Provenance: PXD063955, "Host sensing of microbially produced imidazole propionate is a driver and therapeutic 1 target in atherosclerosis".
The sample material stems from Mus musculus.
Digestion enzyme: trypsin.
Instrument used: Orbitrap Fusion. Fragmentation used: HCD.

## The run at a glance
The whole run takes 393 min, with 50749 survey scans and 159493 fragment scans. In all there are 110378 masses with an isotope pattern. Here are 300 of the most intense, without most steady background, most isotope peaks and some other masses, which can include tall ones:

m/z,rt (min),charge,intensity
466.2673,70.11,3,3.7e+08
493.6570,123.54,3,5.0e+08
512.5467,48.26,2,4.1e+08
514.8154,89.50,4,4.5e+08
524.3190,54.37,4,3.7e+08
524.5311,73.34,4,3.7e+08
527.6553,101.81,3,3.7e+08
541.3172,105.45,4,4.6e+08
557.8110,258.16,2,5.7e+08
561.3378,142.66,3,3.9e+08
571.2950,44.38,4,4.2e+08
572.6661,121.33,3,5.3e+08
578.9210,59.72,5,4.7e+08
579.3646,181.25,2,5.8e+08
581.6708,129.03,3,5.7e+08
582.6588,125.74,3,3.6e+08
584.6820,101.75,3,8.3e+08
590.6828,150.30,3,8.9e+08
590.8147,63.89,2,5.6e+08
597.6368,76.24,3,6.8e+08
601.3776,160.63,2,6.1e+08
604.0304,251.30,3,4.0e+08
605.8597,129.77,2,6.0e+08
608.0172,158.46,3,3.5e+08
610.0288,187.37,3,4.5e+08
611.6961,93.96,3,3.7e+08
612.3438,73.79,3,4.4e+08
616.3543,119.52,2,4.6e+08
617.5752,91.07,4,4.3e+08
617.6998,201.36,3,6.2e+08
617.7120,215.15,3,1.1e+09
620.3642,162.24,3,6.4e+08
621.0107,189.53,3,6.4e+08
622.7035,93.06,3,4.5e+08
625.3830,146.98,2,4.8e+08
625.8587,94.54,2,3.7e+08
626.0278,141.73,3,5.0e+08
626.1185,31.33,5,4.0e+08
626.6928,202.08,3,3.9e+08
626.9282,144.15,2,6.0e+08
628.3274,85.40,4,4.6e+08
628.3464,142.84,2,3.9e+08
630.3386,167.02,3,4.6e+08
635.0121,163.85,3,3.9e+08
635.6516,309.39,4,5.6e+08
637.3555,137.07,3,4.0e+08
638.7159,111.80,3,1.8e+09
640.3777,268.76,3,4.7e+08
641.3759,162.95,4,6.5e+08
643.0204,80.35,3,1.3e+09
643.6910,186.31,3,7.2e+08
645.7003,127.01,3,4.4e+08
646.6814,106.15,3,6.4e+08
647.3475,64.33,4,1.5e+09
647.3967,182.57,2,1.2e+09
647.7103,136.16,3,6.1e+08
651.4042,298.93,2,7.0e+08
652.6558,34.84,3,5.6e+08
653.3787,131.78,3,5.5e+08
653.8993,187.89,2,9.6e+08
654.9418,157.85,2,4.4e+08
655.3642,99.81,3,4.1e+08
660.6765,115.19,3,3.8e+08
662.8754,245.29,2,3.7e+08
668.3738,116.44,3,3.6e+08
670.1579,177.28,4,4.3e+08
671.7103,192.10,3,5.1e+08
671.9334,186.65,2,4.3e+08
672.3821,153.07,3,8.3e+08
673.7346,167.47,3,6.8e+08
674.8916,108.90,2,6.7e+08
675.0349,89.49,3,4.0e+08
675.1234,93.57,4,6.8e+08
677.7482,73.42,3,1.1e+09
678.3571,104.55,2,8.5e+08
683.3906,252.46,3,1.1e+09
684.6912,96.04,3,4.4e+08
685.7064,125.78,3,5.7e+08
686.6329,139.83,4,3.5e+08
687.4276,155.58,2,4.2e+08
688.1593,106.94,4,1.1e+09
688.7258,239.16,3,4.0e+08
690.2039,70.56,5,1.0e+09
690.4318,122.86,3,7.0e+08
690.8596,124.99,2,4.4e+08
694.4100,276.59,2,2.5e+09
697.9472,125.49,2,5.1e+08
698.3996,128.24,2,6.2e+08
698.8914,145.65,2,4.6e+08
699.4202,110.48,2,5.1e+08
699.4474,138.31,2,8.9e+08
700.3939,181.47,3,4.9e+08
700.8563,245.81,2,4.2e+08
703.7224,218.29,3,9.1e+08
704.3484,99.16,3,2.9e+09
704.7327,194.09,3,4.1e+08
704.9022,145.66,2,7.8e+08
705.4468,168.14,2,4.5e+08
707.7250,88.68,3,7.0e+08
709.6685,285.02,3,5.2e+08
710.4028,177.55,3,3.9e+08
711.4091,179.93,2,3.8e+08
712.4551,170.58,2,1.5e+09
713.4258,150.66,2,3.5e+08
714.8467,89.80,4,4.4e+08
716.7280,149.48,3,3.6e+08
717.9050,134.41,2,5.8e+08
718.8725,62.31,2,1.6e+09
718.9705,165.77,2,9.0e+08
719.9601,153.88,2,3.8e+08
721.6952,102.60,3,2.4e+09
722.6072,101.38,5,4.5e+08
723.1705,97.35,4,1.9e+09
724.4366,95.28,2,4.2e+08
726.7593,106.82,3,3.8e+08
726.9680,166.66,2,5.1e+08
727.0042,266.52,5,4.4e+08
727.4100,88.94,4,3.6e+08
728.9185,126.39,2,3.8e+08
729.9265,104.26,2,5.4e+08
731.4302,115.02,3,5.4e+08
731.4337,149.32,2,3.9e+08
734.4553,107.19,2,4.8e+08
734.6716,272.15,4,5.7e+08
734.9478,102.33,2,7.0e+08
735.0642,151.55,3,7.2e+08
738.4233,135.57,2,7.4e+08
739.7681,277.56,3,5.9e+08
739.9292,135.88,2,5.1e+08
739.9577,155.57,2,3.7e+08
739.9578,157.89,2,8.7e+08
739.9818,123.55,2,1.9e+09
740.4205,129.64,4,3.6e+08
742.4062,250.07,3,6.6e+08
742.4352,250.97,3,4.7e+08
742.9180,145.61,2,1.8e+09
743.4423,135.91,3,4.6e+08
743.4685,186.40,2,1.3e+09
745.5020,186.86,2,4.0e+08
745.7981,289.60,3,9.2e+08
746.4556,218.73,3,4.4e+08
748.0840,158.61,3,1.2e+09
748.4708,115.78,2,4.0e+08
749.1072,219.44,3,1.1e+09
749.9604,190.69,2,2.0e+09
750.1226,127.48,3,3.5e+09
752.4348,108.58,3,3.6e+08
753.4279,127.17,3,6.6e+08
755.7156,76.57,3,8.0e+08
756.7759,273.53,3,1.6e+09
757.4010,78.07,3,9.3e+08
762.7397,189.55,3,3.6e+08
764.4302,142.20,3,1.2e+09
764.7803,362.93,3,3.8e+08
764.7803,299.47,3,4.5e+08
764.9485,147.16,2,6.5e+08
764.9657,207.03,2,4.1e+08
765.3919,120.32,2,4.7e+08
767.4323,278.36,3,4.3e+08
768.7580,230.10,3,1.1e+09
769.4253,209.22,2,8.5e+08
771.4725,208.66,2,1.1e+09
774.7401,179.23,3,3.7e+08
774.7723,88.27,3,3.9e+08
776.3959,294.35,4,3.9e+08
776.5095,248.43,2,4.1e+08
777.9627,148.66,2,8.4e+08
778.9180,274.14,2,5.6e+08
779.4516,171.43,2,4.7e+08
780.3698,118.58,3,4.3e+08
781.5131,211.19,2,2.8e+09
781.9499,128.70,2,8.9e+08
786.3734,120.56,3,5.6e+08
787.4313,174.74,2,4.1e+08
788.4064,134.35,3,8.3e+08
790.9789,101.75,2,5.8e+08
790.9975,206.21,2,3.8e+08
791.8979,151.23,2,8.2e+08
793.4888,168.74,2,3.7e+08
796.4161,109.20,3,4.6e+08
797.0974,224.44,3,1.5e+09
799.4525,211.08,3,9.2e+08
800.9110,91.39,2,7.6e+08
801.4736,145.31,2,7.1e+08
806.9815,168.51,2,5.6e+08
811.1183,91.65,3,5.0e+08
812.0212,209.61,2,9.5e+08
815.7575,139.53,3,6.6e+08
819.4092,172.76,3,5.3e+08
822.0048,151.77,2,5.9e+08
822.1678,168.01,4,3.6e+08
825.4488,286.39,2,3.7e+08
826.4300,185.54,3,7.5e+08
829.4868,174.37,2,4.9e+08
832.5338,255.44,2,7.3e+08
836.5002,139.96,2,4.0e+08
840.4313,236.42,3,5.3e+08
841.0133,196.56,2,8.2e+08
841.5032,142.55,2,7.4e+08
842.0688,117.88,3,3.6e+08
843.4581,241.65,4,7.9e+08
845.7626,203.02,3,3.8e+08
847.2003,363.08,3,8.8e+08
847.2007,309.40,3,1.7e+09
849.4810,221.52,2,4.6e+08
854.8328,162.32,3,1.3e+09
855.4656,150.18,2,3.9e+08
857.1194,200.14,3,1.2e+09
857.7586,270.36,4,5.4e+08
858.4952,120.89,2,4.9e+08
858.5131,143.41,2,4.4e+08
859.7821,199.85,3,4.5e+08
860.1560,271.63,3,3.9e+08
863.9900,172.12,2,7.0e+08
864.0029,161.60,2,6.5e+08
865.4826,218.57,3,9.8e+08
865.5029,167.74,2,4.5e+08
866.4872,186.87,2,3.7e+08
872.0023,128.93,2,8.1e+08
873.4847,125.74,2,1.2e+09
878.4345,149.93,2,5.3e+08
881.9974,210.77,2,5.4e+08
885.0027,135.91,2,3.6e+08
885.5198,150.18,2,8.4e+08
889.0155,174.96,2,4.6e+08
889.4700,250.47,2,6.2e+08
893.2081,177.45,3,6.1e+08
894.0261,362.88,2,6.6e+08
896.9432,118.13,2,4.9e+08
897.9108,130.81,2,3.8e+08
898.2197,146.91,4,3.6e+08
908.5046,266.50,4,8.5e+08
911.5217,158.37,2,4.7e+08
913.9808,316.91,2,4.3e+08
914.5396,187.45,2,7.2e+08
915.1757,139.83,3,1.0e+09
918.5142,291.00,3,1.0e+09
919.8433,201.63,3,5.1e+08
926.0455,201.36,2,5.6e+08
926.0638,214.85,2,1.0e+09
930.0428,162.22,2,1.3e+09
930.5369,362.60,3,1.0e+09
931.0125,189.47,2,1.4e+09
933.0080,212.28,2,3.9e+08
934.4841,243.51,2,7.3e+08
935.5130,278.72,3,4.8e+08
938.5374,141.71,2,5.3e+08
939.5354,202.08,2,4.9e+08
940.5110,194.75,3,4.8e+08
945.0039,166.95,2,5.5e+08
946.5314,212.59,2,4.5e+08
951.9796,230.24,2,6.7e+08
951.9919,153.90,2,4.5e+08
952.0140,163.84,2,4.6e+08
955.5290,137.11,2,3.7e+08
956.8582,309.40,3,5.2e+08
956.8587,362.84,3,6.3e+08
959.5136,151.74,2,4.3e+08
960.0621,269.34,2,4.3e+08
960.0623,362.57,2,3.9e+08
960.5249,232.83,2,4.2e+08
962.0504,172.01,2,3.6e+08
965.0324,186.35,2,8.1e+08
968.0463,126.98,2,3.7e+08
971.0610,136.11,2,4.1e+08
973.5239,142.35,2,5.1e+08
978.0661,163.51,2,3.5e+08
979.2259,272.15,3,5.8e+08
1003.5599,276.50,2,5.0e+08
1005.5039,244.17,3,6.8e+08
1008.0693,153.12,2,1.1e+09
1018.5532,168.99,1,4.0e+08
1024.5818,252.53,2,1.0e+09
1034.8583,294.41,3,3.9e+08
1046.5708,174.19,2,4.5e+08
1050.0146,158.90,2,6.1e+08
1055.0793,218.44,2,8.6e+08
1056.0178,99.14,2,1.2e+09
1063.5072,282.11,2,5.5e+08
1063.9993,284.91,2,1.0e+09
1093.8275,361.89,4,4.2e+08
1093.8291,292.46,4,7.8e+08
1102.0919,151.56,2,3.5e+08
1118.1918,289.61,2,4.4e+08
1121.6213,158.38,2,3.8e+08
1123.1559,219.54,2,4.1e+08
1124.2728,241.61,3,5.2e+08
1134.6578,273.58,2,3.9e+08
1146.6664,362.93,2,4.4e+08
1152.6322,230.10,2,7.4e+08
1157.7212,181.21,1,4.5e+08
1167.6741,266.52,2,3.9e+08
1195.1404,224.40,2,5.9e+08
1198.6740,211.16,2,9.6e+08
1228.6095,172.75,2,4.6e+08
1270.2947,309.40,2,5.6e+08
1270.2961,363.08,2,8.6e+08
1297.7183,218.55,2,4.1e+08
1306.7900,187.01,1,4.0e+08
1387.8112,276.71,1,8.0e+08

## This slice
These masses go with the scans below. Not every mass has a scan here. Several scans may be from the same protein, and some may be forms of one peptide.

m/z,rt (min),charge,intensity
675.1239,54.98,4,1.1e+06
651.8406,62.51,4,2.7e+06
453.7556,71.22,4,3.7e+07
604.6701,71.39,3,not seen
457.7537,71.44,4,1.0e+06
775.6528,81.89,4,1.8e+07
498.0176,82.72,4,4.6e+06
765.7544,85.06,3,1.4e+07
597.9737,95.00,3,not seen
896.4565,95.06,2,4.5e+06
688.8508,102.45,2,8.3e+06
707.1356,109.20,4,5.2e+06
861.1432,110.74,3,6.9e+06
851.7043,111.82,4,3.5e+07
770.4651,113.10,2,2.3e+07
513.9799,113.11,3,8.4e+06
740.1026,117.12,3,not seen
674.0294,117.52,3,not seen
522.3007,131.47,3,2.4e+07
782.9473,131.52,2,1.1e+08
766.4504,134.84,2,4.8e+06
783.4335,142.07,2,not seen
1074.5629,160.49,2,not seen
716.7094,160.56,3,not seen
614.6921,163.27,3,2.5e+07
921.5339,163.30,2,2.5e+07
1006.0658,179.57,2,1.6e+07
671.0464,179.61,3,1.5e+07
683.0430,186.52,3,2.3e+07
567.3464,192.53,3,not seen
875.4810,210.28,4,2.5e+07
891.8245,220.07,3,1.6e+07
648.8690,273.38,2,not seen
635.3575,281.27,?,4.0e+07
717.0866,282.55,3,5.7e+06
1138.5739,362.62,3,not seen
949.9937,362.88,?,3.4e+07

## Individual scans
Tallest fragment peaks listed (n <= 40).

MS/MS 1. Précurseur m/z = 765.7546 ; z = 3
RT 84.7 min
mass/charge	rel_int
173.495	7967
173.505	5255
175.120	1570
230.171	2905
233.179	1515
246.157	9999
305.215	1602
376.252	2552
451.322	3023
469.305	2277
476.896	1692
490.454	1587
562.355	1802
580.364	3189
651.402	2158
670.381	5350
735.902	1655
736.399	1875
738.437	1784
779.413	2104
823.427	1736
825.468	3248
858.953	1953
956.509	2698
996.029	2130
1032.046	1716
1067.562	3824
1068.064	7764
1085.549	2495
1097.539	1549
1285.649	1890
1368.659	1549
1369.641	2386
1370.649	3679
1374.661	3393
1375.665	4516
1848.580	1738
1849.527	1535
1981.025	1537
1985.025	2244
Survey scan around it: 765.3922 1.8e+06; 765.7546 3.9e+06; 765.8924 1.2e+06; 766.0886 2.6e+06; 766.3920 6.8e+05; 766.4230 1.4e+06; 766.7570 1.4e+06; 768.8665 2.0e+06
Fragment assignments: 451.322 -> y1 +K[TMTpro], 580.364 -> y2 +E, 651.402 -> y3 +A, 738.437 -> y4 +S, 825.468 -> y5 +S, 956.509 -> y6 +M, 1085.549 -> y7 +E, 376.252 -> b1 +[TMTpro]-A, 469.305 -> b3++ +K[TMTpro]E, 670.381 -> b6++ +SWE, 735.902 -> b7++ +M, 779.413 -> b8++ +S, 562.355 -> y2-H2O, 305.215 -> tag ion, 736.399 -> b7++ isotope
Plausible peptides:
1. [TMTpro]-AK[TMTpro]ESWEMSSAEK[TMTpro] | 0.99

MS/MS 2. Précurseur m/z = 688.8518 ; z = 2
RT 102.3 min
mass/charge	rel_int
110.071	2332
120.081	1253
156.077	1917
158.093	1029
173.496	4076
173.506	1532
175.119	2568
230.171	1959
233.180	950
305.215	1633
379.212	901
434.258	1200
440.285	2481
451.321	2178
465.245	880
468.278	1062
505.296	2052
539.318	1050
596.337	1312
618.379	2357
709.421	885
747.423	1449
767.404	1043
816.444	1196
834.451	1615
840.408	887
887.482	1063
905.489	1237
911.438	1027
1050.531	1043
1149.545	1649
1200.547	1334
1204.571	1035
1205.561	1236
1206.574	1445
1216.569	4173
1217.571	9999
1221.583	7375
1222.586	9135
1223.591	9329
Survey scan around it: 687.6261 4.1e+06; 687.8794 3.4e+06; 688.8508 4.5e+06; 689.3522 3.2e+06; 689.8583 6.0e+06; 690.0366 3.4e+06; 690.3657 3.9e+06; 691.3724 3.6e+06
Fragment assignments: 175.119 -> y1 +R, 379.212 -> y3 +GF, 468.278 -> b1 +[TMTpro]-Y, 539.318 -> b2 +A, 596.337 -> b3 +G, 158.093 -> y1-NH3, 440.285 -> a1, 120.081 -> Imm-F, 305.215 -> tag ion
Plausible peptides:
1. [TMTpro]-YAGEIC[Carbamidomethyl]GFR | 0.50

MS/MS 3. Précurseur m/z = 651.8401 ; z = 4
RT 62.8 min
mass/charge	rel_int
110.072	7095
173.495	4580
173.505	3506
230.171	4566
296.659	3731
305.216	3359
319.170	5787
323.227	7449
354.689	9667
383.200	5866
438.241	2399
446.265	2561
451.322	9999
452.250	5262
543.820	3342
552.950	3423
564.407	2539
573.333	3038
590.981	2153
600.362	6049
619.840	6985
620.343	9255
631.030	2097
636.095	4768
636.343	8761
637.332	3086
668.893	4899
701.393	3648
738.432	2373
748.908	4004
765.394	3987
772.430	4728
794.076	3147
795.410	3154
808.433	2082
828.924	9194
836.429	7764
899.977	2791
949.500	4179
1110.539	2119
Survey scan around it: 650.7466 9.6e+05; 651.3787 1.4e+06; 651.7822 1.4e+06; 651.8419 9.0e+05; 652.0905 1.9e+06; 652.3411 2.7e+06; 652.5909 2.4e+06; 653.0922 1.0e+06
Fragment assignments: 319.170 -> y3 +GSR, 452.250 -> b1 +[TMTpro]-M[Oxidation], 637.332 -> b3 +GQ, 949.500 -> b6 +ALQ, 573.333 -> b3-CH4SO, 110.072 -> Imm-H, 305.216 -> tag ion
Plausible peptides:
1. [TMTpro]-M[Oxidation]GQALQFILEHHFREGAGSR | 0.40

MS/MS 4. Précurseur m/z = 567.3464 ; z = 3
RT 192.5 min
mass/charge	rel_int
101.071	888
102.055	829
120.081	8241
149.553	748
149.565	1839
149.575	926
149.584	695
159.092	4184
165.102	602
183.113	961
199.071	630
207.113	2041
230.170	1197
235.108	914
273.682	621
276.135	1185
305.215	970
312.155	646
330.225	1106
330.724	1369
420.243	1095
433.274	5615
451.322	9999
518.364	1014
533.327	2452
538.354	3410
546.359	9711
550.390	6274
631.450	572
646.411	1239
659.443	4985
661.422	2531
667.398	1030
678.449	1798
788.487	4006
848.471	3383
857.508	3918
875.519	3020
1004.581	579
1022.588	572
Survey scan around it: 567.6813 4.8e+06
Fragment assignments: 451.322 -> y1 +K[TMTpro], 550.390 -> y2 +V, 678.449 -> y3 +Q, 433.274 -> b1 +[TMTpro]-Q, 546.359 -> b2 +L, 659.443 -> b3 +L, 788.487 -> b4 +E, 875.519 -> b5 +S, 1022.588 -> b6 +F, 661.422 -> y3-NH3, 857.508 -> b5-H2O, 1004.581 -> b6-H2O, 518.364 -> a2, 631.450 -> a3, 207.113 -> internal SF-CO, 235.108 -> internal SF, 276.135 -> internal FQ, 101.071 -> Imm-Q, 102.055 -> Imm-E, 120.081 -> Imm-F, 305.215 -> tag ion
Plausible peptides:
1. [TMTpro]-QLLESFQVK[TMTpro] | 0.99

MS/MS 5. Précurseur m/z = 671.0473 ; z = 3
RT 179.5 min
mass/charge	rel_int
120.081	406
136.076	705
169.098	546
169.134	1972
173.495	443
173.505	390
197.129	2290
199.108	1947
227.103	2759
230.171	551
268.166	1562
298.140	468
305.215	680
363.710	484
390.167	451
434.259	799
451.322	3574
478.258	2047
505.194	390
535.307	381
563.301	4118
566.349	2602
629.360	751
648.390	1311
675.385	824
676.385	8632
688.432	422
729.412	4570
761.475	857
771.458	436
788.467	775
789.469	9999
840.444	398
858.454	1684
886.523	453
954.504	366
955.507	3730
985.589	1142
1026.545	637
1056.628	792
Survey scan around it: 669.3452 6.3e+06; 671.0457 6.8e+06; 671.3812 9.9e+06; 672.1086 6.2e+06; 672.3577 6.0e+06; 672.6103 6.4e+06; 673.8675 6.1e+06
Fragment assignments: 451.322 -> y1 +K[TMTpro], 566.349 -> y2 +D, 729.412 -> y3 +Y, 858.454 -> y4 +E, 955.507 -> y5 +P, 478.258 -> y5++, 1026.545 -> y6 +A, 434.259 -> b1 +[TMTpro]-E, 563.301 -> b2 +E, 676.385 -> b3 +I, 789.469 -> b4 +I, 886.523 -> b5 +P, 985.589 -> b6 +V, 1056.628 -> b7 +A, 840.444 -> y4-H2O, 771.458 -> b4-H2O, 535.307 -> a2, 648.390 -> a3, 761.475 -> a4, 169.098 -> internal AP, 169.134 -> internal PV-CO, 197.129 -> internal PV, 199.108 -> internal PE-CO, 227.103 -> internal PE, 268.166 -> internal PVA, 298.140 -> internal APE, 390.167 -> internal PEY, 505.194 -> internal PEYD, 136.076 -> Imm-Y, 305.215 -> tag ion
Plausible peptides:
1. [TMTpro]-EEIIPVAPEYDK[TMTpro] | 0.99

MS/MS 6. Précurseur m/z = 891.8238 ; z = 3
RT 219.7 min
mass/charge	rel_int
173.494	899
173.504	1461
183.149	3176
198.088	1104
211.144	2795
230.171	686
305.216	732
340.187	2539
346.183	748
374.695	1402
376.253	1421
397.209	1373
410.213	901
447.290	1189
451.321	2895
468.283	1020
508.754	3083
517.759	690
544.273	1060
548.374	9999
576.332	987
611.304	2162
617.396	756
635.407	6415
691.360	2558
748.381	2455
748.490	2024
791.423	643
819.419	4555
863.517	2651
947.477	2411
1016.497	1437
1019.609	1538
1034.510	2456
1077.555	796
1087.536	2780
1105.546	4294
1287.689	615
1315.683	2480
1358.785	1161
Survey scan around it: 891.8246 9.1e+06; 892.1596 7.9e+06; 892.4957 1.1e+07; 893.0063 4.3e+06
Fragment assignments: 451.321 -> y1 +K[TMTpro], 548.374 -> y2 +P, 635.407 -> y3 +S, 748.490 -> y4 +I, 863.517 -> y5 +D, 1019.609 -> y7 +GV, 1358.785 -> y10 +PLE, 376.253 -> b1 +[TMTpro]-A, 447.290 -> b2 +A, 576.332 -> b3 +E, 691.360 -> b4 +N[Deamidated], 748.381 -> b5 +G, 819.419 -> b6 +A, 947.477 -> b7 +Q, 1034.510 -> b8 +S, 1105.546 -> b9 +A, 1315.683 -> b11 +PL, 617.396 -> y3-H2O, 1016.497 -> b8-H2O, 1087.536 -> b9-H2O, 791.423 -> a6, 1077.555 -> a9, 1287.689 -> a11, 183.149 -> internal PL-CO, 211.144 -> internal PL, 340.187 -> internal PLE, 397.209 -> internal PLEG, 611.304 -> internal PLEGVD, 305.216 -> tag ion
Plausible peptides:
1. [TMTpro]-AAEN[Deamidated]GAQSAPLPLEGVDISPK[TMTpro] | 0.99

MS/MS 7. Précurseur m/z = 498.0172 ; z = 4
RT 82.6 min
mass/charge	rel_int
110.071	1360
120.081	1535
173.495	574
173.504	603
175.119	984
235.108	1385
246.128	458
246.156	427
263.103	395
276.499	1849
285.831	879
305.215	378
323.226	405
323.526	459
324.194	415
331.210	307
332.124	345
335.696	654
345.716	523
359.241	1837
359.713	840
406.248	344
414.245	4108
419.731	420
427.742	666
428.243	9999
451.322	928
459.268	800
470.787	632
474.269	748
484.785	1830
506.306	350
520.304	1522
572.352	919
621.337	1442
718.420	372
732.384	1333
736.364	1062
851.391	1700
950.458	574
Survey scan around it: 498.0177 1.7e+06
Fragment assignments: 175.119 -> y1 +R, 246.156 -> y2 +A, 359.241 -> y3 +L, 474.269 -> y4 +D, 621.337 -> y5 +F, 736.364 -> y6 +D, 851.391 -> y7 +N[Deamidated], 950.458 -> y8 +V, 324.194 -> b3++ +[TMTpro]-RGE, 718.420 -> b4 +A, 359.713 -> b4++, 428.243 -> b5++ +H, 285.831 -> b5+++, 484.785 -> b6++ +L, 323.526 -> b6+++, 520.304 -> b7++ +A, 419.731 -> b5-NH3++, 235.108 -> internal DF-CO, 263.103 -> internal DF, 110.071 -> Imm-H, 120.081 -> Imm-F, 305.215 -> tag ion
Plausible peptides:
1. [TMTpro]-RGEAHLAVN[Deamidated]DFDLAR | 0.99

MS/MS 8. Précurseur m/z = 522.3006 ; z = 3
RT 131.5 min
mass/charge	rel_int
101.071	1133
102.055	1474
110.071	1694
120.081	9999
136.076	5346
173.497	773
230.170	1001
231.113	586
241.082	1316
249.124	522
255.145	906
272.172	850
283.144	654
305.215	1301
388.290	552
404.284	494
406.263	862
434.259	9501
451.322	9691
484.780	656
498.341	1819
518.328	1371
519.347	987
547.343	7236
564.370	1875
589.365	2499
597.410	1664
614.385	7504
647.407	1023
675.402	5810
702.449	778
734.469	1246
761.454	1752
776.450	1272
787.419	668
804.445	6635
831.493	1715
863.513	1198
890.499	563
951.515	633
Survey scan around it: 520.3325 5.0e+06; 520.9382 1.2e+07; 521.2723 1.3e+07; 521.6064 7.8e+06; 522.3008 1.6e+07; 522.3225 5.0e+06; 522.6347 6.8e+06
Fragment assignments: 451.322 -> y1 +K[TMTpro], 614.385 -> y2 +Y, 761.454 -> y3 +F, 890.499 -> y4 +E, 434.259 -> b1 +[TMTpro]-E, 547.343 -> b2 +L, 675.402 -> b3 +Q, 804.445 -> b4 +E, 951.515 -> b5 +F, 787.419 -> b4-NH3, 406.263 -> a1, 519.347 -> a2, 647.407 -> a3, 776.450 -> a4, 101.071 -> Imm-Q, 102.055 -> Imm-E, 120.081 -> Imm-F, 136.076 -> Imm-Y, 305.215 -> tag ion
Plausible peptides:
1. [TMTpro]-ELQEFYK[TMTpro] | 0.99

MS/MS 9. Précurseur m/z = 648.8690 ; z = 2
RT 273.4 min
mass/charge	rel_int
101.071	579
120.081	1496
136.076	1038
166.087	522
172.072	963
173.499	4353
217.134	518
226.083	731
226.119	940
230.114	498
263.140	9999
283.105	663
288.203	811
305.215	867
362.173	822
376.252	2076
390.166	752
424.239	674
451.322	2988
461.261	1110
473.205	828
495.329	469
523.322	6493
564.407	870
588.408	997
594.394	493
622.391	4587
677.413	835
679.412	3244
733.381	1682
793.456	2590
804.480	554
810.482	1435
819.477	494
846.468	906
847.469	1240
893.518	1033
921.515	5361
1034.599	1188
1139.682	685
Fragment assignments: 166.087 -> y1 +F, 263.140 -> y2 +P, 376.252 -> b1 +[TMTpro]-A, 523.322 -> b2 +F, 622.391 -> b3 +V, 679.412 -> b4 +G, 793.456 -> b5 +N, 921.515 -> b6 +Q, 1034.599 -> b7 +L, 495.329 -> a2, 594.394 -> a3, 893.518 -> a6, 172.072 -> internal GN, 101.071 -> Imm-Q, 120.081 -> Imm-F, 305.215 -> tag ion
Plausible peptides:
1. [TMTpro]-AFVGNQLPF | 0.99

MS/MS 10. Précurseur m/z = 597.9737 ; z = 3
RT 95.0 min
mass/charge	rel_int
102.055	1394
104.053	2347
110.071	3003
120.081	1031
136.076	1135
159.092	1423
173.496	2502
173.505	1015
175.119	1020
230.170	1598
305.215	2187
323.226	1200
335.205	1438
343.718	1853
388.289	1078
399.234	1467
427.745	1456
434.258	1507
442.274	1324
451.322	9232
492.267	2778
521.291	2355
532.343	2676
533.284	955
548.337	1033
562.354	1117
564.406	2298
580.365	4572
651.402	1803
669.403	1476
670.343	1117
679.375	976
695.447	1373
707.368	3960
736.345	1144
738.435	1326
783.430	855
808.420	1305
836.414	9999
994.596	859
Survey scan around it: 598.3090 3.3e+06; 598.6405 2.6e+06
Relative to scan 1, this peptide measures about 503.34 Da lighter. The peaks in common include scan 1's y1, y2, y3 and y4.
Fragment assignments: 451.322 -> y1 +K[TMTpro], 580.365 -> y2 +E, 651.402 -> y3 +A, 738.435 -> y4 +S, 434.258 -> b1 +[TMTpro]-E, 521.291 -> b2 +S, 707.368 -> b3 +W, 836.414 -> b4 +E, 562.354 -> y2-H2O, 679.375 -> a3, 808.420 -> a4, 102.055 -> Imm-E, 104.053 -> Imm-M, 159.092 -> Imm-W, 305.215 -> tag ion
Plausible peptides:
1. [TMTpro]-ESWEMSSAEK[TMTpro] | 0.99

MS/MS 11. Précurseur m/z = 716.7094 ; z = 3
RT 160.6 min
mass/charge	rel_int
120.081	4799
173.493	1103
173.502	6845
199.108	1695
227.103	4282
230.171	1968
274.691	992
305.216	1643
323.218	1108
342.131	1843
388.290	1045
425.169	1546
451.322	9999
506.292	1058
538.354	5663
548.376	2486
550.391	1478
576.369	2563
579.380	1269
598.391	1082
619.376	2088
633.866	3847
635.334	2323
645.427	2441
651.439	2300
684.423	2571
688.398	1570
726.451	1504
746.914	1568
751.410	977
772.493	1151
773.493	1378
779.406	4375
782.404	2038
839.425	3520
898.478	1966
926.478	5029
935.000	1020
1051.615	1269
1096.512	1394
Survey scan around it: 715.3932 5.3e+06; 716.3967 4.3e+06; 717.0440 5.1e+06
Fragment assignments: 451.322 -> y1 +K[TMTpro], 538.354 -> y2 +S, 651.439 -> y3 +I, 506.292 -> b2 +[TMTpro]-NS, 619.376 -> b3 +L, 779.406 -> b4 +C[Carbamidomethyl], 926.478 -> b5 +F, 751.410 -> a4, 898.478 -> a5, 342.131 -> internal PED, 120.081 -> Imm-F, 305.216 -> tag ion
Plausible peptides:
1. [TMTpro]-NSLC[Carbamidomethyl]FPEDTEISK[TMTpro] | 0.99

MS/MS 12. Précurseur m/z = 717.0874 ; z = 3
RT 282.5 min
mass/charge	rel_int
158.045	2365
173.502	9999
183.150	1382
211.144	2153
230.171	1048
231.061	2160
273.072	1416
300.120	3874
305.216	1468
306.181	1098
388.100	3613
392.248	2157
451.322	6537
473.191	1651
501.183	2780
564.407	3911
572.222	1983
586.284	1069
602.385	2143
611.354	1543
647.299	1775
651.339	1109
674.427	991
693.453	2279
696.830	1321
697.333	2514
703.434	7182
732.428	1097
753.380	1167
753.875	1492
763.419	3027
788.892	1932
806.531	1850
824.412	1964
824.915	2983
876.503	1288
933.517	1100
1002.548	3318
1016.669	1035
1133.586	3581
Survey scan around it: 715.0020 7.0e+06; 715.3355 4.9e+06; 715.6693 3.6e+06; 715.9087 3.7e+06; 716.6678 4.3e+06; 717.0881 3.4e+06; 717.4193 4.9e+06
Fragment assignments: 451.322 -> y1 +K[TMTpro], 564.407 -> y2 +L, 693.453 -> y3 +E, 806.531 -> y4 +L, 1016.669 -> y6 +PL, 392.248 -> b1 +[TMTpro]-S, 602.385 -> b3 +PL, 703.434 -> b4 +T, 1002.548 -> b7 +PSD, 1133.586 -> b8 +M, 300.120 -> internal PSD, 305.216 -> tag ion
Plausible peptides:
1. [TMTpro]-SPLTPSDMPLLELK[TMTpro] | 0.99

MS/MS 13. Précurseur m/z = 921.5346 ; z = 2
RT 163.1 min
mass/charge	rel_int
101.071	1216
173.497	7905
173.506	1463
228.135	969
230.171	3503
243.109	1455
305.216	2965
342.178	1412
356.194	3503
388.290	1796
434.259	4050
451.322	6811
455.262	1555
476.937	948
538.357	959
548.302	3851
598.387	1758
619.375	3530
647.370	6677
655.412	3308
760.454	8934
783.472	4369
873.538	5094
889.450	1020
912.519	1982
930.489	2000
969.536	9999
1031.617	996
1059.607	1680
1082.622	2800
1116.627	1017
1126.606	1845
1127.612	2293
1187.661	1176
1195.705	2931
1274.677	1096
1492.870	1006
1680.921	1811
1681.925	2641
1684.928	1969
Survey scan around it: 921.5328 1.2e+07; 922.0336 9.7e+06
Fragment assignments: 451.322 -> y1 +K[TMTpro], 598.387 -> y2 +F, 655.412 -> y3 +G, 783.472 -> y5 +GA, 912.519 -> y6 +E, 969.536 -> y7 +G, 1082.622 -> y8 +I, 1195.705 -> y9 +L, 434.259 -> b1 +[TMTpro]-E, 548.302 -> b2 +N, 647.370 -> b3 +V, 760.454 -> b4 +L, 873.538 -> b5 +I, 1059.607 -> b7 +GE, 1116.627 -> b8 +G, 1187.661 -> b9 +A, 619.375 -> a3, 1031.617 -> a7, 305.216 -> tag ion
Plausible peptides:
1. [TMTpro]-ENVLIGEGAGFK[TMTpro] | 0.99

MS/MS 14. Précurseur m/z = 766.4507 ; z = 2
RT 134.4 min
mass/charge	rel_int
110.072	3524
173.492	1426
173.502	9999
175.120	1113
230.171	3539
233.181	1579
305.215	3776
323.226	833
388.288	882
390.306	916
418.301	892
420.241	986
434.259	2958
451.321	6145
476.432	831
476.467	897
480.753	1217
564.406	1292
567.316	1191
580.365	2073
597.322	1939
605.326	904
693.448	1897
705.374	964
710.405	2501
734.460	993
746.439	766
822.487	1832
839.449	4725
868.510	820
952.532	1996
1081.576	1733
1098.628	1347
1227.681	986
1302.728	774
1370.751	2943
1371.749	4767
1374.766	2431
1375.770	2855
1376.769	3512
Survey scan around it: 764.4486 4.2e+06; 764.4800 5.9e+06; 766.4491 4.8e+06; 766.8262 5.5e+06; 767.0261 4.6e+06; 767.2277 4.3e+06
Fragment assignments: 451.321 -> y1 +K[TMTpro], 580.365 -> y2 +E, 693.448 -> y3 +L, 822.487 -> y4 +E, 434.259 -> b1 +[TMTpro]-E, 597.322 -> b2 +Y, 710.405 -> b3 +L, 839.449 -> b4 +E, 952.532 -> b5 +L, 1081.576 -> b6 +E, 305.215 -> tag ion
Plausible peptides:
1. [TMTpro]-EYLELEK[TMTpro] | 0.99

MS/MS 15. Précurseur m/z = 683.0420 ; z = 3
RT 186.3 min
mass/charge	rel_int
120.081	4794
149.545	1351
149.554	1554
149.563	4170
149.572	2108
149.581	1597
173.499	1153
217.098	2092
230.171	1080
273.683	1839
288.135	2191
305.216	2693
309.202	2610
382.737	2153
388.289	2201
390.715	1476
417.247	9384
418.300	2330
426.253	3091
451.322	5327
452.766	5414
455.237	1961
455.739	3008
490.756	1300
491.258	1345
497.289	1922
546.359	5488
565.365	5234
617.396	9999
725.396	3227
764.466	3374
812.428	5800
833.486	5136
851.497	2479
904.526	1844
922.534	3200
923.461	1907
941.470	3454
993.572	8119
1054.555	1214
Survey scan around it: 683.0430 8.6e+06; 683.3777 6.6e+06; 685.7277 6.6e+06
Fragment assignments: 451.322 -> y1 +K[TMTpro], 565.365 -> y2 +N, 725.396 -> y3 +C[Carbamidomethyl], 812.428 -> y4 +S, 941.470 -> y5 +E, 1054.555 -> y6 +I, 418.300 -> b1 +[TMTpro]-L, 546.359 -> b2 +Q, 617.396 -> b3 +A, 764.466 -> b4 +F, 851.497 -> b5 +S, 922.534 -> b6 +A, 993.572 -> b7 +A, 923.461 -> y5-H2O, 833.486 -> b5-H2O, 904.526 -> b6-H2O, 120.081 -> Imm-F, 305.216 -> tag ion
Plausible peptides:
1. [TMTpro]-LQAFSAAIESC[Carbamidomethyl]NK[TMTpro] | 0.99

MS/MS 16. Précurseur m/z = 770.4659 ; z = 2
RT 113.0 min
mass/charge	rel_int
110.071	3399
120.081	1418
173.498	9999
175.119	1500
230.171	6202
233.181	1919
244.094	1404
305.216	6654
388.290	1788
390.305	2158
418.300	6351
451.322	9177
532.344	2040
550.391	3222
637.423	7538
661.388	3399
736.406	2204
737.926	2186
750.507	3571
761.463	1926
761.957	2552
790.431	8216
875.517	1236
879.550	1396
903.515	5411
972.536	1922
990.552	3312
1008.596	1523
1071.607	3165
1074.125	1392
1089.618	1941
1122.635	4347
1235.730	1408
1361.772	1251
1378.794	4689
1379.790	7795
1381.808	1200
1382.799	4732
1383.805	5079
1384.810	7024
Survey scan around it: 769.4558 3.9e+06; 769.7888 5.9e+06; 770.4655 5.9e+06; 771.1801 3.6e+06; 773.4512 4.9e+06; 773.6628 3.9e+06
Fragment assignments: 451.322 -> y1 +K[TMTpro], 550.391 -> y2 +V, 637.423 -> y3 +S, 750.507 -> y4 +I, 879.550 -> y5 +E, 1008.596 -> y6 +E, 1122.635 -> y7 +N, 418.300 -> b1 +[TMTpro]-I, 532.344 -> b2 +N, 661.388 -> b3 +E, 790.431 -> b4 +E, 903.515 -> b5 +I, 990.552 -> b6 +S, 1089.618 -> b7 +V, 972.536 -> b6-H2O, 1071.607 -> b7-H2O, 390.305 -> a1, 875.517 -> a5, 761.463 -> prec-H2O++, 761.957 -> prec-NH3++, 244.094 -> internal NE, 305.216 -> tag ion
Plausible peptides:
1. [TMTpro]-INEEISVK[TMTpro] | 0.99

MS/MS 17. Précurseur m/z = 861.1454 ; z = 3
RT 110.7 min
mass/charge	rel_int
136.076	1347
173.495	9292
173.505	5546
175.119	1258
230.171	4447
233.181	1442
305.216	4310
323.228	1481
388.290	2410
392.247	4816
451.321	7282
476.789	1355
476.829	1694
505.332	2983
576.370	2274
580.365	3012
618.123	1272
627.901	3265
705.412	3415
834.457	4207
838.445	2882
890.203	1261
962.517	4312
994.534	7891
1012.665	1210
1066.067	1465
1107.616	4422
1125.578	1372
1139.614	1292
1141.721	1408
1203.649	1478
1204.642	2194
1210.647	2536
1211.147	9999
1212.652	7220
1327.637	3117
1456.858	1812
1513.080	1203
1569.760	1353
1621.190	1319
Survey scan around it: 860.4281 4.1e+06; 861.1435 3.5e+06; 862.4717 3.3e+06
Fragment assignments: 451.321 -> y1 +K[TMTpro], 580.365 -> y2 +E, 1012.665 -> y3 +K[TMTpro], 1141.721 -> y4 +E, 627.901 -> y5++ +L, 1456.858 -> y7 +SD, 392.247 -> b1 +[TMTpro]-S, 505.332 -> b2 +I, 576.370 -> b3 +A, 705.412 -> b4 +E, 834.457 -> b5 +E, 962.517 -> b6 +Q, 1125.578 -> b7 +Y, 1327.637 -> b9 +SD, 1569.760 -> b11 +LE, 1066.067 -> b13++ +K[TMTpro]E, 994.534 -> y11-H2O++, 136.076 -> Imm-Y, 305.216 -> tag ion
Plausible peptides:
1. [TMTpro]-SIAEEQYSDLEK[TMTpro]EK[TMTpro] | 0.99

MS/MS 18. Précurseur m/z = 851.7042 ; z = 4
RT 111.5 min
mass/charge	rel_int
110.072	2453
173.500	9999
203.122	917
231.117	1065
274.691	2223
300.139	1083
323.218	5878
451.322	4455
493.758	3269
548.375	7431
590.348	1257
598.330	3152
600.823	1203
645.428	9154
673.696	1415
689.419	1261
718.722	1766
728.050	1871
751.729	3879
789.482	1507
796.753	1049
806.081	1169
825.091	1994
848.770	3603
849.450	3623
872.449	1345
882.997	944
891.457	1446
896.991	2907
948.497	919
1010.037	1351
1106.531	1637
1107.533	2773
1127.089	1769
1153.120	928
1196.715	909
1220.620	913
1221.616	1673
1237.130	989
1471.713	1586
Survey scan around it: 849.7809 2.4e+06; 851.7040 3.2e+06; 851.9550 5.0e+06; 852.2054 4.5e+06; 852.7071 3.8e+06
Fragment assignments: 451.322 -> y1 +K[TMTpro], 548.375 -> y2 +P, 274.691 -> y2++, 645.428 -> y3 +P, 323.218 -> y3++, 789.482 -> y5 +GS, 1153.120 -> y16++, 590.348 -> b3 +[TMTpro]-VGE, 689.419 -> b4 +V, 849.450 -> b5 +C[Carbamidomethyl], 493.758 -> b6++ +H, 600.823 -> b8++ +IT, 896.991 -> b10++ +C[Carbamidomethyl]K[TMTpro], 598.330 -> b10+++, 1010.037 -> b12++ +PE, 673.696 -> b12+++, 728.050 -> b13+++ +Y, 1127.089 -> b14++ +A, 751.729 -> b14+++, 806.081 -> b15+++ +Y, 1237.130 -> b16++ +G, 825.091 -> b16+++, 848.770 -> b17+++ +A, 872.449 -> b18+++ +A, 891.457 -> b19+++ +G, 110.072 -> Imm-H
Plausible peptides:
1. [TMTpro]-VGEVC[Carbamidomethyl]HITC[Carbamidomethyl]K[TMTpro]PEYAYGAAGSPPK[TMTpro] | 0.99

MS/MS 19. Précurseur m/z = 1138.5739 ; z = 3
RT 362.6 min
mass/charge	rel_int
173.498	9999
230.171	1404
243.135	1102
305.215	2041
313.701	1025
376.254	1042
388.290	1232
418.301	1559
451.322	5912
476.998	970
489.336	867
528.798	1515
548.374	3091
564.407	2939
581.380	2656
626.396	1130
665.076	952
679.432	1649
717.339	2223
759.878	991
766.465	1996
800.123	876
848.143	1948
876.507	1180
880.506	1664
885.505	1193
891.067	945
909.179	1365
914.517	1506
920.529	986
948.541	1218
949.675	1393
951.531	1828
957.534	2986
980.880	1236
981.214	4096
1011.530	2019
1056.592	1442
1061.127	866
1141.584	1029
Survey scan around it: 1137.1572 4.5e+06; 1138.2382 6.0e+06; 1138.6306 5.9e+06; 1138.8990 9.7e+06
Fragment assignments: 451.322 -> y1 +K[TMTpro], 548.374 -> y2 +P, 376.254 -> b1 +[TMTpro]-A, 489.336 -> b2 +I, 626.396 -> b3 +H, 313.701 -> b3++, 1056.592 -> b7, 528.798 -> b7++, 717.339 -> b10++ +C[Carbamidomethyl]C[Carbamidomethyl]G, 305.215 -> tag ion
Plausible peptides:
1. [TMTpro]-AIHMALDC[Carbamidomethyl]C[Carbamidomethyl]GIAGPLEQFISDTC[Carbamidomethyl]PK[TMTpro] picked at isotope +1 | 0.90

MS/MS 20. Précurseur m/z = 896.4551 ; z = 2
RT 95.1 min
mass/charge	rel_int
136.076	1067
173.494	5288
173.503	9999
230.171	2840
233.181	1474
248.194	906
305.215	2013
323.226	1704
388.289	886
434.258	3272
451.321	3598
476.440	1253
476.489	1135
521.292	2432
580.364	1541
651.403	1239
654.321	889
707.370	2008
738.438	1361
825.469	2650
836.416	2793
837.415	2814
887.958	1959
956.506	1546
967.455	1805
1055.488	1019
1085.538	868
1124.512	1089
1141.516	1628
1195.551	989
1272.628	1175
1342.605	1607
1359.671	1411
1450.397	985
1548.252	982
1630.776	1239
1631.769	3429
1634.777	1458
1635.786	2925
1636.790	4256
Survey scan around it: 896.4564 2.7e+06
The same neutral mass as scan 10, at another charge and at about the same time. Recurring here: that scan's b1, b2, b3, b4, y1, y2, y3 and y4.
Fragment assignments: 451.321 -> y1 +K[TMTpro], 580.364 -> y2 +E, 651.403 -> y3 +A, 738.438 -> y4 +S, 825.469 -> y5 +S, 956.506 -> y6 +M, 1085.538 -> y7 +E, 434.258 -> b1 +[TMTpro]-E, 521.292 -> b2 +S, 707.370 -> b3 +W, 836.416 -> b4 +E, 967.455 -> b5 +M, 1141.516 -> b7 +SS, 887.958 -> prec-NH3++, 305.215 -> tag ion, 837.415 -> b4 isotope
Plausible peptides:
1. [TMTpro]-ESWEMSSAEK[TMTpro] | 0.99

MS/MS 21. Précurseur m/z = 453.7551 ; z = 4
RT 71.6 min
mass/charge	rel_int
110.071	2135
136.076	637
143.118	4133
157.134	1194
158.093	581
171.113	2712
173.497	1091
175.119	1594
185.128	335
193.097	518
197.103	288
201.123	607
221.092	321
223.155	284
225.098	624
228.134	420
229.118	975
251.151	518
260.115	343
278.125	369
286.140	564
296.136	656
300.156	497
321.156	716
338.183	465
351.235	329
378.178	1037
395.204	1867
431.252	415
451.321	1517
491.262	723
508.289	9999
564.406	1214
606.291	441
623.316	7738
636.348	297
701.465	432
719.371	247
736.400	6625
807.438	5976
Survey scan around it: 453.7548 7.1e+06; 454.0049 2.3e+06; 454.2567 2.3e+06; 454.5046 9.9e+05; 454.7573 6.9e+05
Fragment assignments: 451.321 -> y1 +K[TMTpro], 564.406 -> y2 +L, 701.465 -> y3 +H, 351.235 -> y3++, 431.252 -> y4++ +C[Carbamidomethyl], 185.128 -> b2 +LA, 636.348 -> b6, 157.134 -> a2, 110.071 -> Imm-H
Plausible peptides:
1. LASHLNLAMC[Carbamidomethyl]HLK[TMTpro] | 0.90

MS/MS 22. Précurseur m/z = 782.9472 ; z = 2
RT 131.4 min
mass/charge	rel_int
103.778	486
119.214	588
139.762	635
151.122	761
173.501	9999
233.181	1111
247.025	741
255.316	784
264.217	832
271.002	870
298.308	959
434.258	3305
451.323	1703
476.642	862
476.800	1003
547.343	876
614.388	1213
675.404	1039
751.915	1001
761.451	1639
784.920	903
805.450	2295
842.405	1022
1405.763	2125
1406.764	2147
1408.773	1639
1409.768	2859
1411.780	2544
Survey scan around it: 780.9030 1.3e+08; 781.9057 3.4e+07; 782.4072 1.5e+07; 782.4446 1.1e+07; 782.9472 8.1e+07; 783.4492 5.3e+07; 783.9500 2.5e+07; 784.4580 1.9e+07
Same neutral mass as scan 8, at another charge and at about the same time. The peaks in common include scan 8's b1, b2, b3, y1, y2 and y3.
Fragment assignments: 451.323 -> y1 +K[TMTpro], 614.388 -> y2 +Y, 761.451 -> y3 +F, 434.258 -> b1 +[TMTpro]-E, 547.343 -> b2 +L, 675.404 -> b3 +Q
Plausible peptides:
1. [TMTpro]-ELQEFYK[TMTpro] | 0.99

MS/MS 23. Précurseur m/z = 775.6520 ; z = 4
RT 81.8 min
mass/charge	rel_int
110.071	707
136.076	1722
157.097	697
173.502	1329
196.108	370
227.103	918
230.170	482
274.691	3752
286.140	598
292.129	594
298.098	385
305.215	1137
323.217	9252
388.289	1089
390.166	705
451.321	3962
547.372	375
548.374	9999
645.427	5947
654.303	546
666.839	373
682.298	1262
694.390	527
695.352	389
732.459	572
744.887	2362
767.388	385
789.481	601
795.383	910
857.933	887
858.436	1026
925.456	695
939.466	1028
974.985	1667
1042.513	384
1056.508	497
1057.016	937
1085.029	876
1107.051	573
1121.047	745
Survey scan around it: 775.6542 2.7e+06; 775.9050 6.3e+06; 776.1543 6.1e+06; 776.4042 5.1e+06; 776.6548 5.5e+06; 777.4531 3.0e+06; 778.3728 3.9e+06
Relative to scan 18, the neutral mass is about 304.21 Da lighter. Recurring here: that scan's y1, y2, y2++, y3, y3++ and y5. Moved by the same mass, divided by the ion's charge: that scan's b3 to 286.140, b10++ to 744.887, b12++ to 857.933, b14++ to 974.985, b16++ to 1085.029.
Fragment assignments: 451.321 -> y1 +K[TMTpro], 548.374 -> y2 +P, 274.691 -> y2++, 645.427 -> y3 +P, 323.217 -> y3++, 732.459 -> y4 +S, 789.481 -> y5 +G, 157.097 -> b2 +VG, 286.140 -> b3 +E, 682.298 -> b6 +VC[Carbamidomethyl]H, 795.383 -> b7 +I, 744.887 -> b10++ +TC[Carbamidomethyl]K[TMTpro], 857.933 -> b12++ +PE, 939.466 -> b13++ +Y, 974.985 -> b14++ +A, 1056.508 -> b15++ +Y, 1085.029 -> b16++ +G, 654.303 -> a6, 767.388 -> a7, 227.103 -> internal PE, 292.129 -> internal AYG, 298.098 -> internal C[Carbamidomethyl]H, 390.166 -> internal PEY, 694.390 -> internal TC[Carbamidomethyl]K[TMTpro], 110.071 -> Imm-H, 136.076 -> Imm-Y, 305.215 -> tag ion, 858.436 -> b12++ isotope, 1057.016 -> b15++ isotope
Plausible peptides:
1. VGEVC[Carbamidomethyl]HITC[Carbamidomethyl]K[TMTpro]PEYAYGAAGSPPK[TMTpro] | 0.99

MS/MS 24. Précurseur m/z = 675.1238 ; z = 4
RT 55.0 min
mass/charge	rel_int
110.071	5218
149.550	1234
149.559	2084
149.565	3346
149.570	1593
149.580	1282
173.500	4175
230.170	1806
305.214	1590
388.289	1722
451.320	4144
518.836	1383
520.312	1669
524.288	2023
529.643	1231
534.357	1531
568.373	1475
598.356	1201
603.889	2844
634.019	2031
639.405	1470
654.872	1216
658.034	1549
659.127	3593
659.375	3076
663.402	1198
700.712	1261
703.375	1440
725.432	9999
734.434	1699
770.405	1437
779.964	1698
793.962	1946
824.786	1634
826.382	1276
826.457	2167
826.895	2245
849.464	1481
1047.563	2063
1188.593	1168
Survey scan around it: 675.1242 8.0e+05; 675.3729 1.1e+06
Fragment assignments: 451.320 -> y1 +K[TMTpro], 598.356 -> y2 +M[Oxidation], 518.836 -> b4++, 568.373 -> b5++ +V, 603.889 -> b6++ +A, 639.405 -> b7++ +A, 725.432 -> b9++ +GD, 793.962 -> b10++ +H, 529.643 -> b10+++, 634.019 -> b13+++ +PTD, 700.712 -> b15+++ +AE, 534.357 -> y2-CH4SO, 663.402 -> y3-CH4SO, 734.434 -> y4-CH4SO, 849.464 -> y5-CH4SO, 1047.563 -> y7-CH4SO, 659.127 -> prec-CH4SO++++, 110.071 -> Imm-H, 305.214 -> tag ion, 659.375 -> prec-CH4SO++++ isotope
Plausible peptides:
1. [TMTpro]-VK[TMTpro]AEVAAGDHPTDAEM[Oxidation]K[TMTpro] | 0.99

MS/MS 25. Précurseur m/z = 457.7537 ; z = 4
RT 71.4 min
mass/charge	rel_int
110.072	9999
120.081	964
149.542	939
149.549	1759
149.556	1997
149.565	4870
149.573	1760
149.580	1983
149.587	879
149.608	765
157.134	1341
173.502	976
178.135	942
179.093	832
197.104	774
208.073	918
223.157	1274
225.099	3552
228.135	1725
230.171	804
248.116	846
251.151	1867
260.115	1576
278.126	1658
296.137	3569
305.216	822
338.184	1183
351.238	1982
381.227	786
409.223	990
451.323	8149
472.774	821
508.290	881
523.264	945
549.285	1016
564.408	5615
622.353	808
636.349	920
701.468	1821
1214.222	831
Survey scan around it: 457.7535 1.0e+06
Relative to scan 21, this peptide measures about 15.99 Da heavier. Shared peaks include that scan's b6, y1, y2, y3 and y3++.
Fragment assignments: 451.323 -> y1 +K[TMTpro], 564.408 -> y2 +L, 701.468 -> y3 +H, 351.238 -> y3++, 409.223 -> b4, 636.349 -> b6 +LN, 157.134 -> a2, 381.227 -> a4, 197.104 -> internal SH-CO, 223.157 -> internal HL-CO, 225.099 -> internal SH, 228.135 -> internal LN, 251.151 -> internal HL, 278.126 -> internal ASH-H2O, 296.137 -> internal ASH, 338.184 -> internal SHL, 110.072 -> Imm-H, 305.216 -> tag ion
Plausible peptides:
1. LASHLNLAM[Oxidation]C[Carbamidomethyl]HLK[TMTpro] | 0.75

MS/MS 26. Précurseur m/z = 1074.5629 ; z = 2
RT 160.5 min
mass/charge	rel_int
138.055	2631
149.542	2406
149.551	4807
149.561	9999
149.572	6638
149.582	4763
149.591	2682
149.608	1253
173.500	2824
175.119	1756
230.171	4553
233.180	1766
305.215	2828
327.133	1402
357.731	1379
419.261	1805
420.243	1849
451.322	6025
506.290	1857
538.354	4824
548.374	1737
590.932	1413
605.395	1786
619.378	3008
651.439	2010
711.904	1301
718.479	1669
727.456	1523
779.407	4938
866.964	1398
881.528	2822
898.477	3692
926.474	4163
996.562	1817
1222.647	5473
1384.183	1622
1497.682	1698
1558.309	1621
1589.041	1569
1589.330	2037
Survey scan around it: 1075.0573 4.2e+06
Same neutral mass as scan 11, in a different charge state and at about the same time. Recurring here: that scan's b2, b3, b4, b5, y1, y2 and y3.
Fragment assignments: 451.322 -> y1 +K[TMTpro], 538.354 -> y2 +S, 651.439 -> y3 +I, 881.528 -> y5 +TE, 996.562 -> y6 +D, 1222.647 -> y8 +PE, 419.261 -> b1 +[TMTpro]-N, 506.290 -> b2 +S, 619.378 -> b3 +L, 779.407 -> b4 +C[Carbamidomethyl], 926.474 -> b5 +F, 1497.682 -> b10, 898.477 -> a5, 305.215 -> tag ion
Plausible peptides:
1. [TMTpro]-NSLC[Carbamidomethyl]FPEDTEISK[TMTpro] | 0.99

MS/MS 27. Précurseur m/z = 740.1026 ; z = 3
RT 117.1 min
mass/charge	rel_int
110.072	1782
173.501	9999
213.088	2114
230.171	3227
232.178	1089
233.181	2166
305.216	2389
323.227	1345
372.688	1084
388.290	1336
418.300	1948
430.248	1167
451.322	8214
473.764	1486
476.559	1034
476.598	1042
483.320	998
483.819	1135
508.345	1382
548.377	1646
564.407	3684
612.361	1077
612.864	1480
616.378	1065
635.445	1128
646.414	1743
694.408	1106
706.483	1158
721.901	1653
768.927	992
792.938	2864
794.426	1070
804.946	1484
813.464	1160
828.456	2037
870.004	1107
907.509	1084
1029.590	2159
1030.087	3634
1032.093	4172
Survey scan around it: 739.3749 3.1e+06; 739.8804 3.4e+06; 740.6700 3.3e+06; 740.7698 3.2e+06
Fragment assignments: 451.322 -> y1 +K[TMTpro], 564.407 -> y2 +I, 635.445 -> y3 +A, 706.483 -> y4 +A, 418.300 -> b1 +[TMTpro]-L, 483.320 -> b3++ +K[TMTpro]D, 612.361 -> b5++ +EE, 305.216 -> tag ion, 483.819 -> b3++ isotope, 612.864 -> b5++ isotope
Plausible peptides:
1. [TMTpro]-LK[TMTpro]DEEMSAAAIK[TMTpro] | 0.99

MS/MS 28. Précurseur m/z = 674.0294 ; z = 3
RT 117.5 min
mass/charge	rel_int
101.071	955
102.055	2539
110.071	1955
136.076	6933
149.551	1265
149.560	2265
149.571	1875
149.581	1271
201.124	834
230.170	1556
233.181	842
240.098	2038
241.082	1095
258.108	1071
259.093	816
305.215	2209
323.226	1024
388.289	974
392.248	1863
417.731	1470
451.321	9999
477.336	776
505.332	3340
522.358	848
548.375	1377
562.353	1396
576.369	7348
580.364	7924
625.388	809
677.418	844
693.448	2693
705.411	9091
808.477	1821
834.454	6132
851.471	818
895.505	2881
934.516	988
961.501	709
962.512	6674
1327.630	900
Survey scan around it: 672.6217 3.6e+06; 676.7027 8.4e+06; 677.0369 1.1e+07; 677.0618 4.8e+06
Relative to scan 17, this peptide measures about 561.35 Da lighter. Recurring here: that scan's b2, b3, b4, b5, b6, b9, y1 and y2. Shifted by that mass: scan 17's y7 to 895.505 (y5 here).
Fragment assignments: 451.321 -> y1 +K[TMTpro], 580.364 -> y2 +E, 693.448 -> y3 +L, 808.477 -> y4 +D, 895.505 -> y5 +S, 392.248 -> b1 +[TMTpro]-S, 505.332 -> b2 +I, 576.369 -> b3 +A, 705.411 -> b4 +E, 834.454 -> b5 +E, 962.512 -> b6 +Q, 1327.630 -> b9 +YSD, 562.353 -> y2-H2O, 477.336 -> a2, 548.375 -> a3, 677.418 -> a4, 934.516 -> a6, 240.098 -> internal EQ-H2O, 241.082 -> internal EE-H2O, 258.108 -> internal EQ, 259.093 -> internal EE, 101.071 -> Imm-Q, 102.055 -> Imm-E, 136.076 -> Imm-Y, 305.215 -> tag ion
Plausible peptides:
1. [TMTpro]-SIAEEQYSDLEK[TMTpro] | 0.99

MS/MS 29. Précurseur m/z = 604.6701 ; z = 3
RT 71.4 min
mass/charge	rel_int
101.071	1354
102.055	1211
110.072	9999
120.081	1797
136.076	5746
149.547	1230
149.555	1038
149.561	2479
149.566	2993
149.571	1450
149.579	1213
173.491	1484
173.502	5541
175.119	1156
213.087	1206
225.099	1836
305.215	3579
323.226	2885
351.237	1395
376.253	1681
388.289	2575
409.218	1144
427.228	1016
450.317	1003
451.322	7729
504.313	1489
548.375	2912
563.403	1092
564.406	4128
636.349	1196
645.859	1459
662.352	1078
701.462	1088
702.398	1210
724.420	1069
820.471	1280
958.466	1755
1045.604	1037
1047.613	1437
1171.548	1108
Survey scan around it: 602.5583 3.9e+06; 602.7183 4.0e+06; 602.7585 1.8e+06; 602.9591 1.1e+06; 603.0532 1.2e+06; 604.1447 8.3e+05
Same neutral mass as scan 21, at another charge and at about the same time. The peaks in common include scan 21's b6, y1, y2, y3 and y3++.
Fragment assignments: 451.322 -> y1 +K[TMTpro], 564.406 -> y2 +L, 701.462 -> y3 +H, 351.237 -> y3++, 645.859 -> y8++, 702.398 -> y9++ +L, 409.218 -> b4, 636.349 -> b6 +LN, 820.471 -> b8 +LA, 110.072 -> Imm-H, 305.215 -> tag ion
Plausible peptides:
1. LASHLNLAMC[Carbamidomethyl]HLK[TMTpro] | 0.99

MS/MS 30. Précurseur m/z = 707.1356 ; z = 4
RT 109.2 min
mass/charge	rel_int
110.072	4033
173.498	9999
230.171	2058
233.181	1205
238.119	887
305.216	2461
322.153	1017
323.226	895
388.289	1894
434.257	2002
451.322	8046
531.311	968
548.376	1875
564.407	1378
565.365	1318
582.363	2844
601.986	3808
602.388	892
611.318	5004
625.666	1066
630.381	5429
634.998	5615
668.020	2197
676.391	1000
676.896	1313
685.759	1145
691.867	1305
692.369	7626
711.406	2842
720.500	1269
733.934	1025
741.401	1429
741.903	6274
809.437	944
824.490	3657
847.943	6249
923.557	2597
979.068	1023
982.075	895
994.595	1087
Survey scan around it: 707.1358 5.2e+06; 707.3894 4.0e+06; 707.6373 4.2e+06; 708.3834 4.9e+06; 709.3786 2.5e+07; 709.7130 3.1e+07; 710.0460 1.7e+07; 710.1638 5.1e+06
Fragment assignments: 451.322 -> y1 +K[TMTpro], 582.363 -> y2 +M, 711.406 -> y3 +E, 824.490 -> y4 +L, 923.557 -> y5 +V, 994.595 -> y6 +A, 692.369 -> b7++, 741.903 -> b8++ +V, 847.943 -> b10++ +PD, 611.318 -> b11+++ +H, 634.998 -> b12+++ +A, 668.020 -> b13+++ +V, 110.072 -> Imm-H, 305.216 -> tag ion
Plausible peptides:
1. [TMTpro]-TDEEGK[TMTpro]DVPDHAVLEMK[TMTpro] | 0.99

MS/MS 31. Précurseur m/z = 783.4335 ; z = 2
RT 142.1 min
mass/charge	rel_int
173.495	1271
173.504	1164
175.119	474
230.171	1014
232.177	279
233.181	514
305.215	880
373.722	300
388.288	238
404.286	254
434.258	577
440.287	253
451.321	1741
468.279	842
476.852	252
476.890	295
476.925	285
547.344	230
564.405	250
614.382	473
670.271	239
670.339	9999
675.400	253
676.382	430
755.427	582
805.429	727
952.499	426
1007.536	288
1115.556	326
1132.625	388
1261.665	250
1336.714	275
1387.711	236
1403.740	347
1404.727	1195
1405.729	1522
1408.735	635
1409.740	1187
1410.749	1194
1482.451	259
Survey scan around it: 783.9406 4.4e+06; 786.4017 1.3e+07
Relative to scan 8, this peptide measures about 0.97 Da heavier. The peaks in common include scan 8's b1, b2, y1 and y2. Shifted by that mass: that scan's b3 to 676.382, b4 to 805.429, b5 to 952.499.
Fragment assignments: 451.321 -> y1 +K[TMTpro], 614.382 -> y2 +Y, 1132.625 -> y6, 434.258 -> b1 +[TMTpro]-E, 547.344 -> b2 +L, 676.382 -> b3 +Q[Deamidated], 805.429 -> b4 +E, 952.499 -> b5 +F, 1115.556 -> b6 +Y, 305.215 -> tag ion
Plausible peptides:
1. [TMTpro]-ELQ[Deamidated]EFYK[TMTpro] | 0.90

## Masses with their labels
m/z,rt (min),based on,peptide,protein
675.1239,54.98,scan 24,[TMTpro]-VK[TMTpro]AEVAAGDHPTDAEM[Oxidation]K[TMTpro],Fkbp4
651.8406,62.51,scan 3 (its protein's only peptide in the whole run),[TMTpro]-M[Oxidation]GQALQFILEHHFREGAGSR (only a guess),"Col6a4, if the peptide is right (rests on one peptide)"
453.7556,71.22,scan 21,LASHLNLAMC[Carbamidomethyl]HLK[TMTpro],Fkbp4
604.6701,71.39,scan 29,LASHLNLAMC[Carbamidomethyl]HLK[TMTpro],Fkbp4
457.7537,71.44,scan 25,LASHLNLAM[Oxidation]C[Carbamidomethyl]HLK[TMTpro] (uncertain),"Fkbp4, if the peptide is right"
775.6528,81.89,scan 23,VGEVC[Carbamidomethyl]HITC[Carbamidomethyl]K[TMTpro]PEYAYGAAGSPPK[TMTpro],Fkbp4
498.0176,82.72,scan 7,[TMTpro]-RGEAHLAVN[Deamidated]DFDLAR,Fkbp4
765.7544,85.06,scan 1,[TMTpro]-AK[TMTpro]ESWEMSSAEK[TMTpro],Fkbp4
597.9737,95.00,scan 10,[TMTpro]-ESWEMSSAEK[TMTpro],Fkbp4
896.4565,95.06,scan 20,[TMTpro]-ESWEMSSAEK[TMTpro],Fkbp4
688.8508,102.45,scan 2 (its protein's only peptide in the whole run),[TMTpro]-YAGEIC[Carbamidomethyl]GFR (uncertain),"Clstn3, if the peptide is right (rests on one peptide)"
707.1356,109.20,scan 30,[TMTpro]-TDEEGK[TMTpro]DVPDHAVLEMK[TMTpro],Hnrnpul1
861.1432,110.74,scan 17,[TMTpro]-SIAEEQYSDLEK[TMTpro]EK[TMTpro],Rock2
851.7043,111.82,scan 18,[TMTpro]-VGEVC[Carbamidomethyl]HITC[Carbamidomethyl]K[TMTpro]PEYAYGAAGSPPK[TMTpro],Fkbp4
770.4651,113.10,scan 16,[TMTpro]-INEEISVK[TMTpro],Hnrnpul1
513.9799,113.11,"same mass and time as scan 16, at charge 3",[TMTpro]-INEEISVK[TMTpro],Hnrnpul1
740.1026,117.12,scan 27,[TMTpro]-LK[TMTpro]DEEMSAAAIK[TMTpro],Rock2
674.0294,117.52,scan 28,[TMTpro]-SIAEEQYSDLEK[TMTpro],Rock2
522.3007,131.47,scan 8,[TMTpro]-ELQEFYK[TMTpro],Cd9
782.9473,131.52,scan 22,[TMTpro]-ELQEFYK[TMTpro],Cd9
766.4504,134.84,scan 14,[TMTpro]-EYLELEK[TMTpro],Hexim1
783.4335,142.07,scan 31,[TMTpro]-ELQ[Deamidated]EFYK[TMTpro],Cd9
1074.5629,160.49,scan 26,[TMTpro]-NSLC[Carbamidomethyl]FPEDTEISK[TMTpro],Rock2
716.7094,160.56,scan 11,[TMTpro]-NSLC[Carbamidomethyl]FPEDTEISK[TMTpro],Rock2
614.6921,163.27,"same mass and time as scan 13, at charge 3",[TMTpro]-ENVLIGEGAGFK[TMTpro],Acadm
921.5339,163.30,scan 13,[TMTpro]-ENVLIGEGAGFK[TMTpro],Acadm
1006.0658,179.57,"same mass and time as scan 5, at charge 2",[TMTpro]-EEIIPVAPEYDK[TMTpro],Acadm
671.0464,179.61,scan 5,[TMTpro]-EEIIPVAPEYDK[TMTpro],Acadm
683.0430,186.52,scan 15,[TMTpro]-LQAFSAAIESC[Carbamidomethyl]NK[TMTpro],Fkbp4
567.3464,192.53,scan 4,[TMTpro]-QLLESFQVK[TMTpro],Cd9
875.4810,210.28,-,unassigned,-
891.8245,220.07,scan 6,[TMTpro]-AAEN[Deamidated]GAQSAPLPLEGVDISPK[TMTpro],Fkbp4
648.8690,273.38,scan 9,[TMTpro]-AFVGNQLPF,Rock2 (or a close relative)
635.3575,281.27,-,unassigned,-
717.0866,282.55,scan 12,[TMTpro]-SPLTPSDMPLLELK[TMTpro],Ascc2
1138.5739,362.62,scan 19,[TMTpro]-AIHMALDC[Carbamidomethyl]C[Carbamidomethyl]GIAGPLEQFISDTC[Carbamidomethyl]PK[TMTpro] picked at isotope +1,Cd9
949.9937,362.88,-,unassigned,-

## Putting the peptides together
- Scans 1, 6, 7, 10, 15, 18, 20, 21, 23, 24 and 29: 8 peptides of Peptidyl-prolyl cis-trans isomerase FKBP4 (Fkbp4, P30416). These scans cover residues 8-28, 99-121, 255-266, 319-344, 359-373 and 425-441 of its 458 residues. Scan 25 may belong here too.
- Scans 4, 8, 19, 22 and 31: 3 peptides of CD9 antigen (Cd9, P40240). These scans cover residues 118-124, 143-167 and 169-177 of its 226 residues.
- Scans 5 and 13: 2 peptides of Medium-chain specific acyl-CoA dehydrogenase, mitochondrial (Acadm, P45952). These scans cover residues 58-69 and 260-271 of its 421 residues.
- Scans 9, 11, 17, 26, 27 and 28: 5 peptides of Rho-associated protein kinase 2 (Rock2, P70336). These scans cover residues 311-323, 402-410, 930-943 and 1006-1017 of its 1388 residues. 1 of the peptides could also come from a close relative.
- Scans 16 and 30: 2 peptides of Heterogeneous nuclear ribonucleoprotein U-like protein 1 (Hnrnpul1, Q8VDM6). These scans cover residues 264-271 and 547-563 of its 859 residues.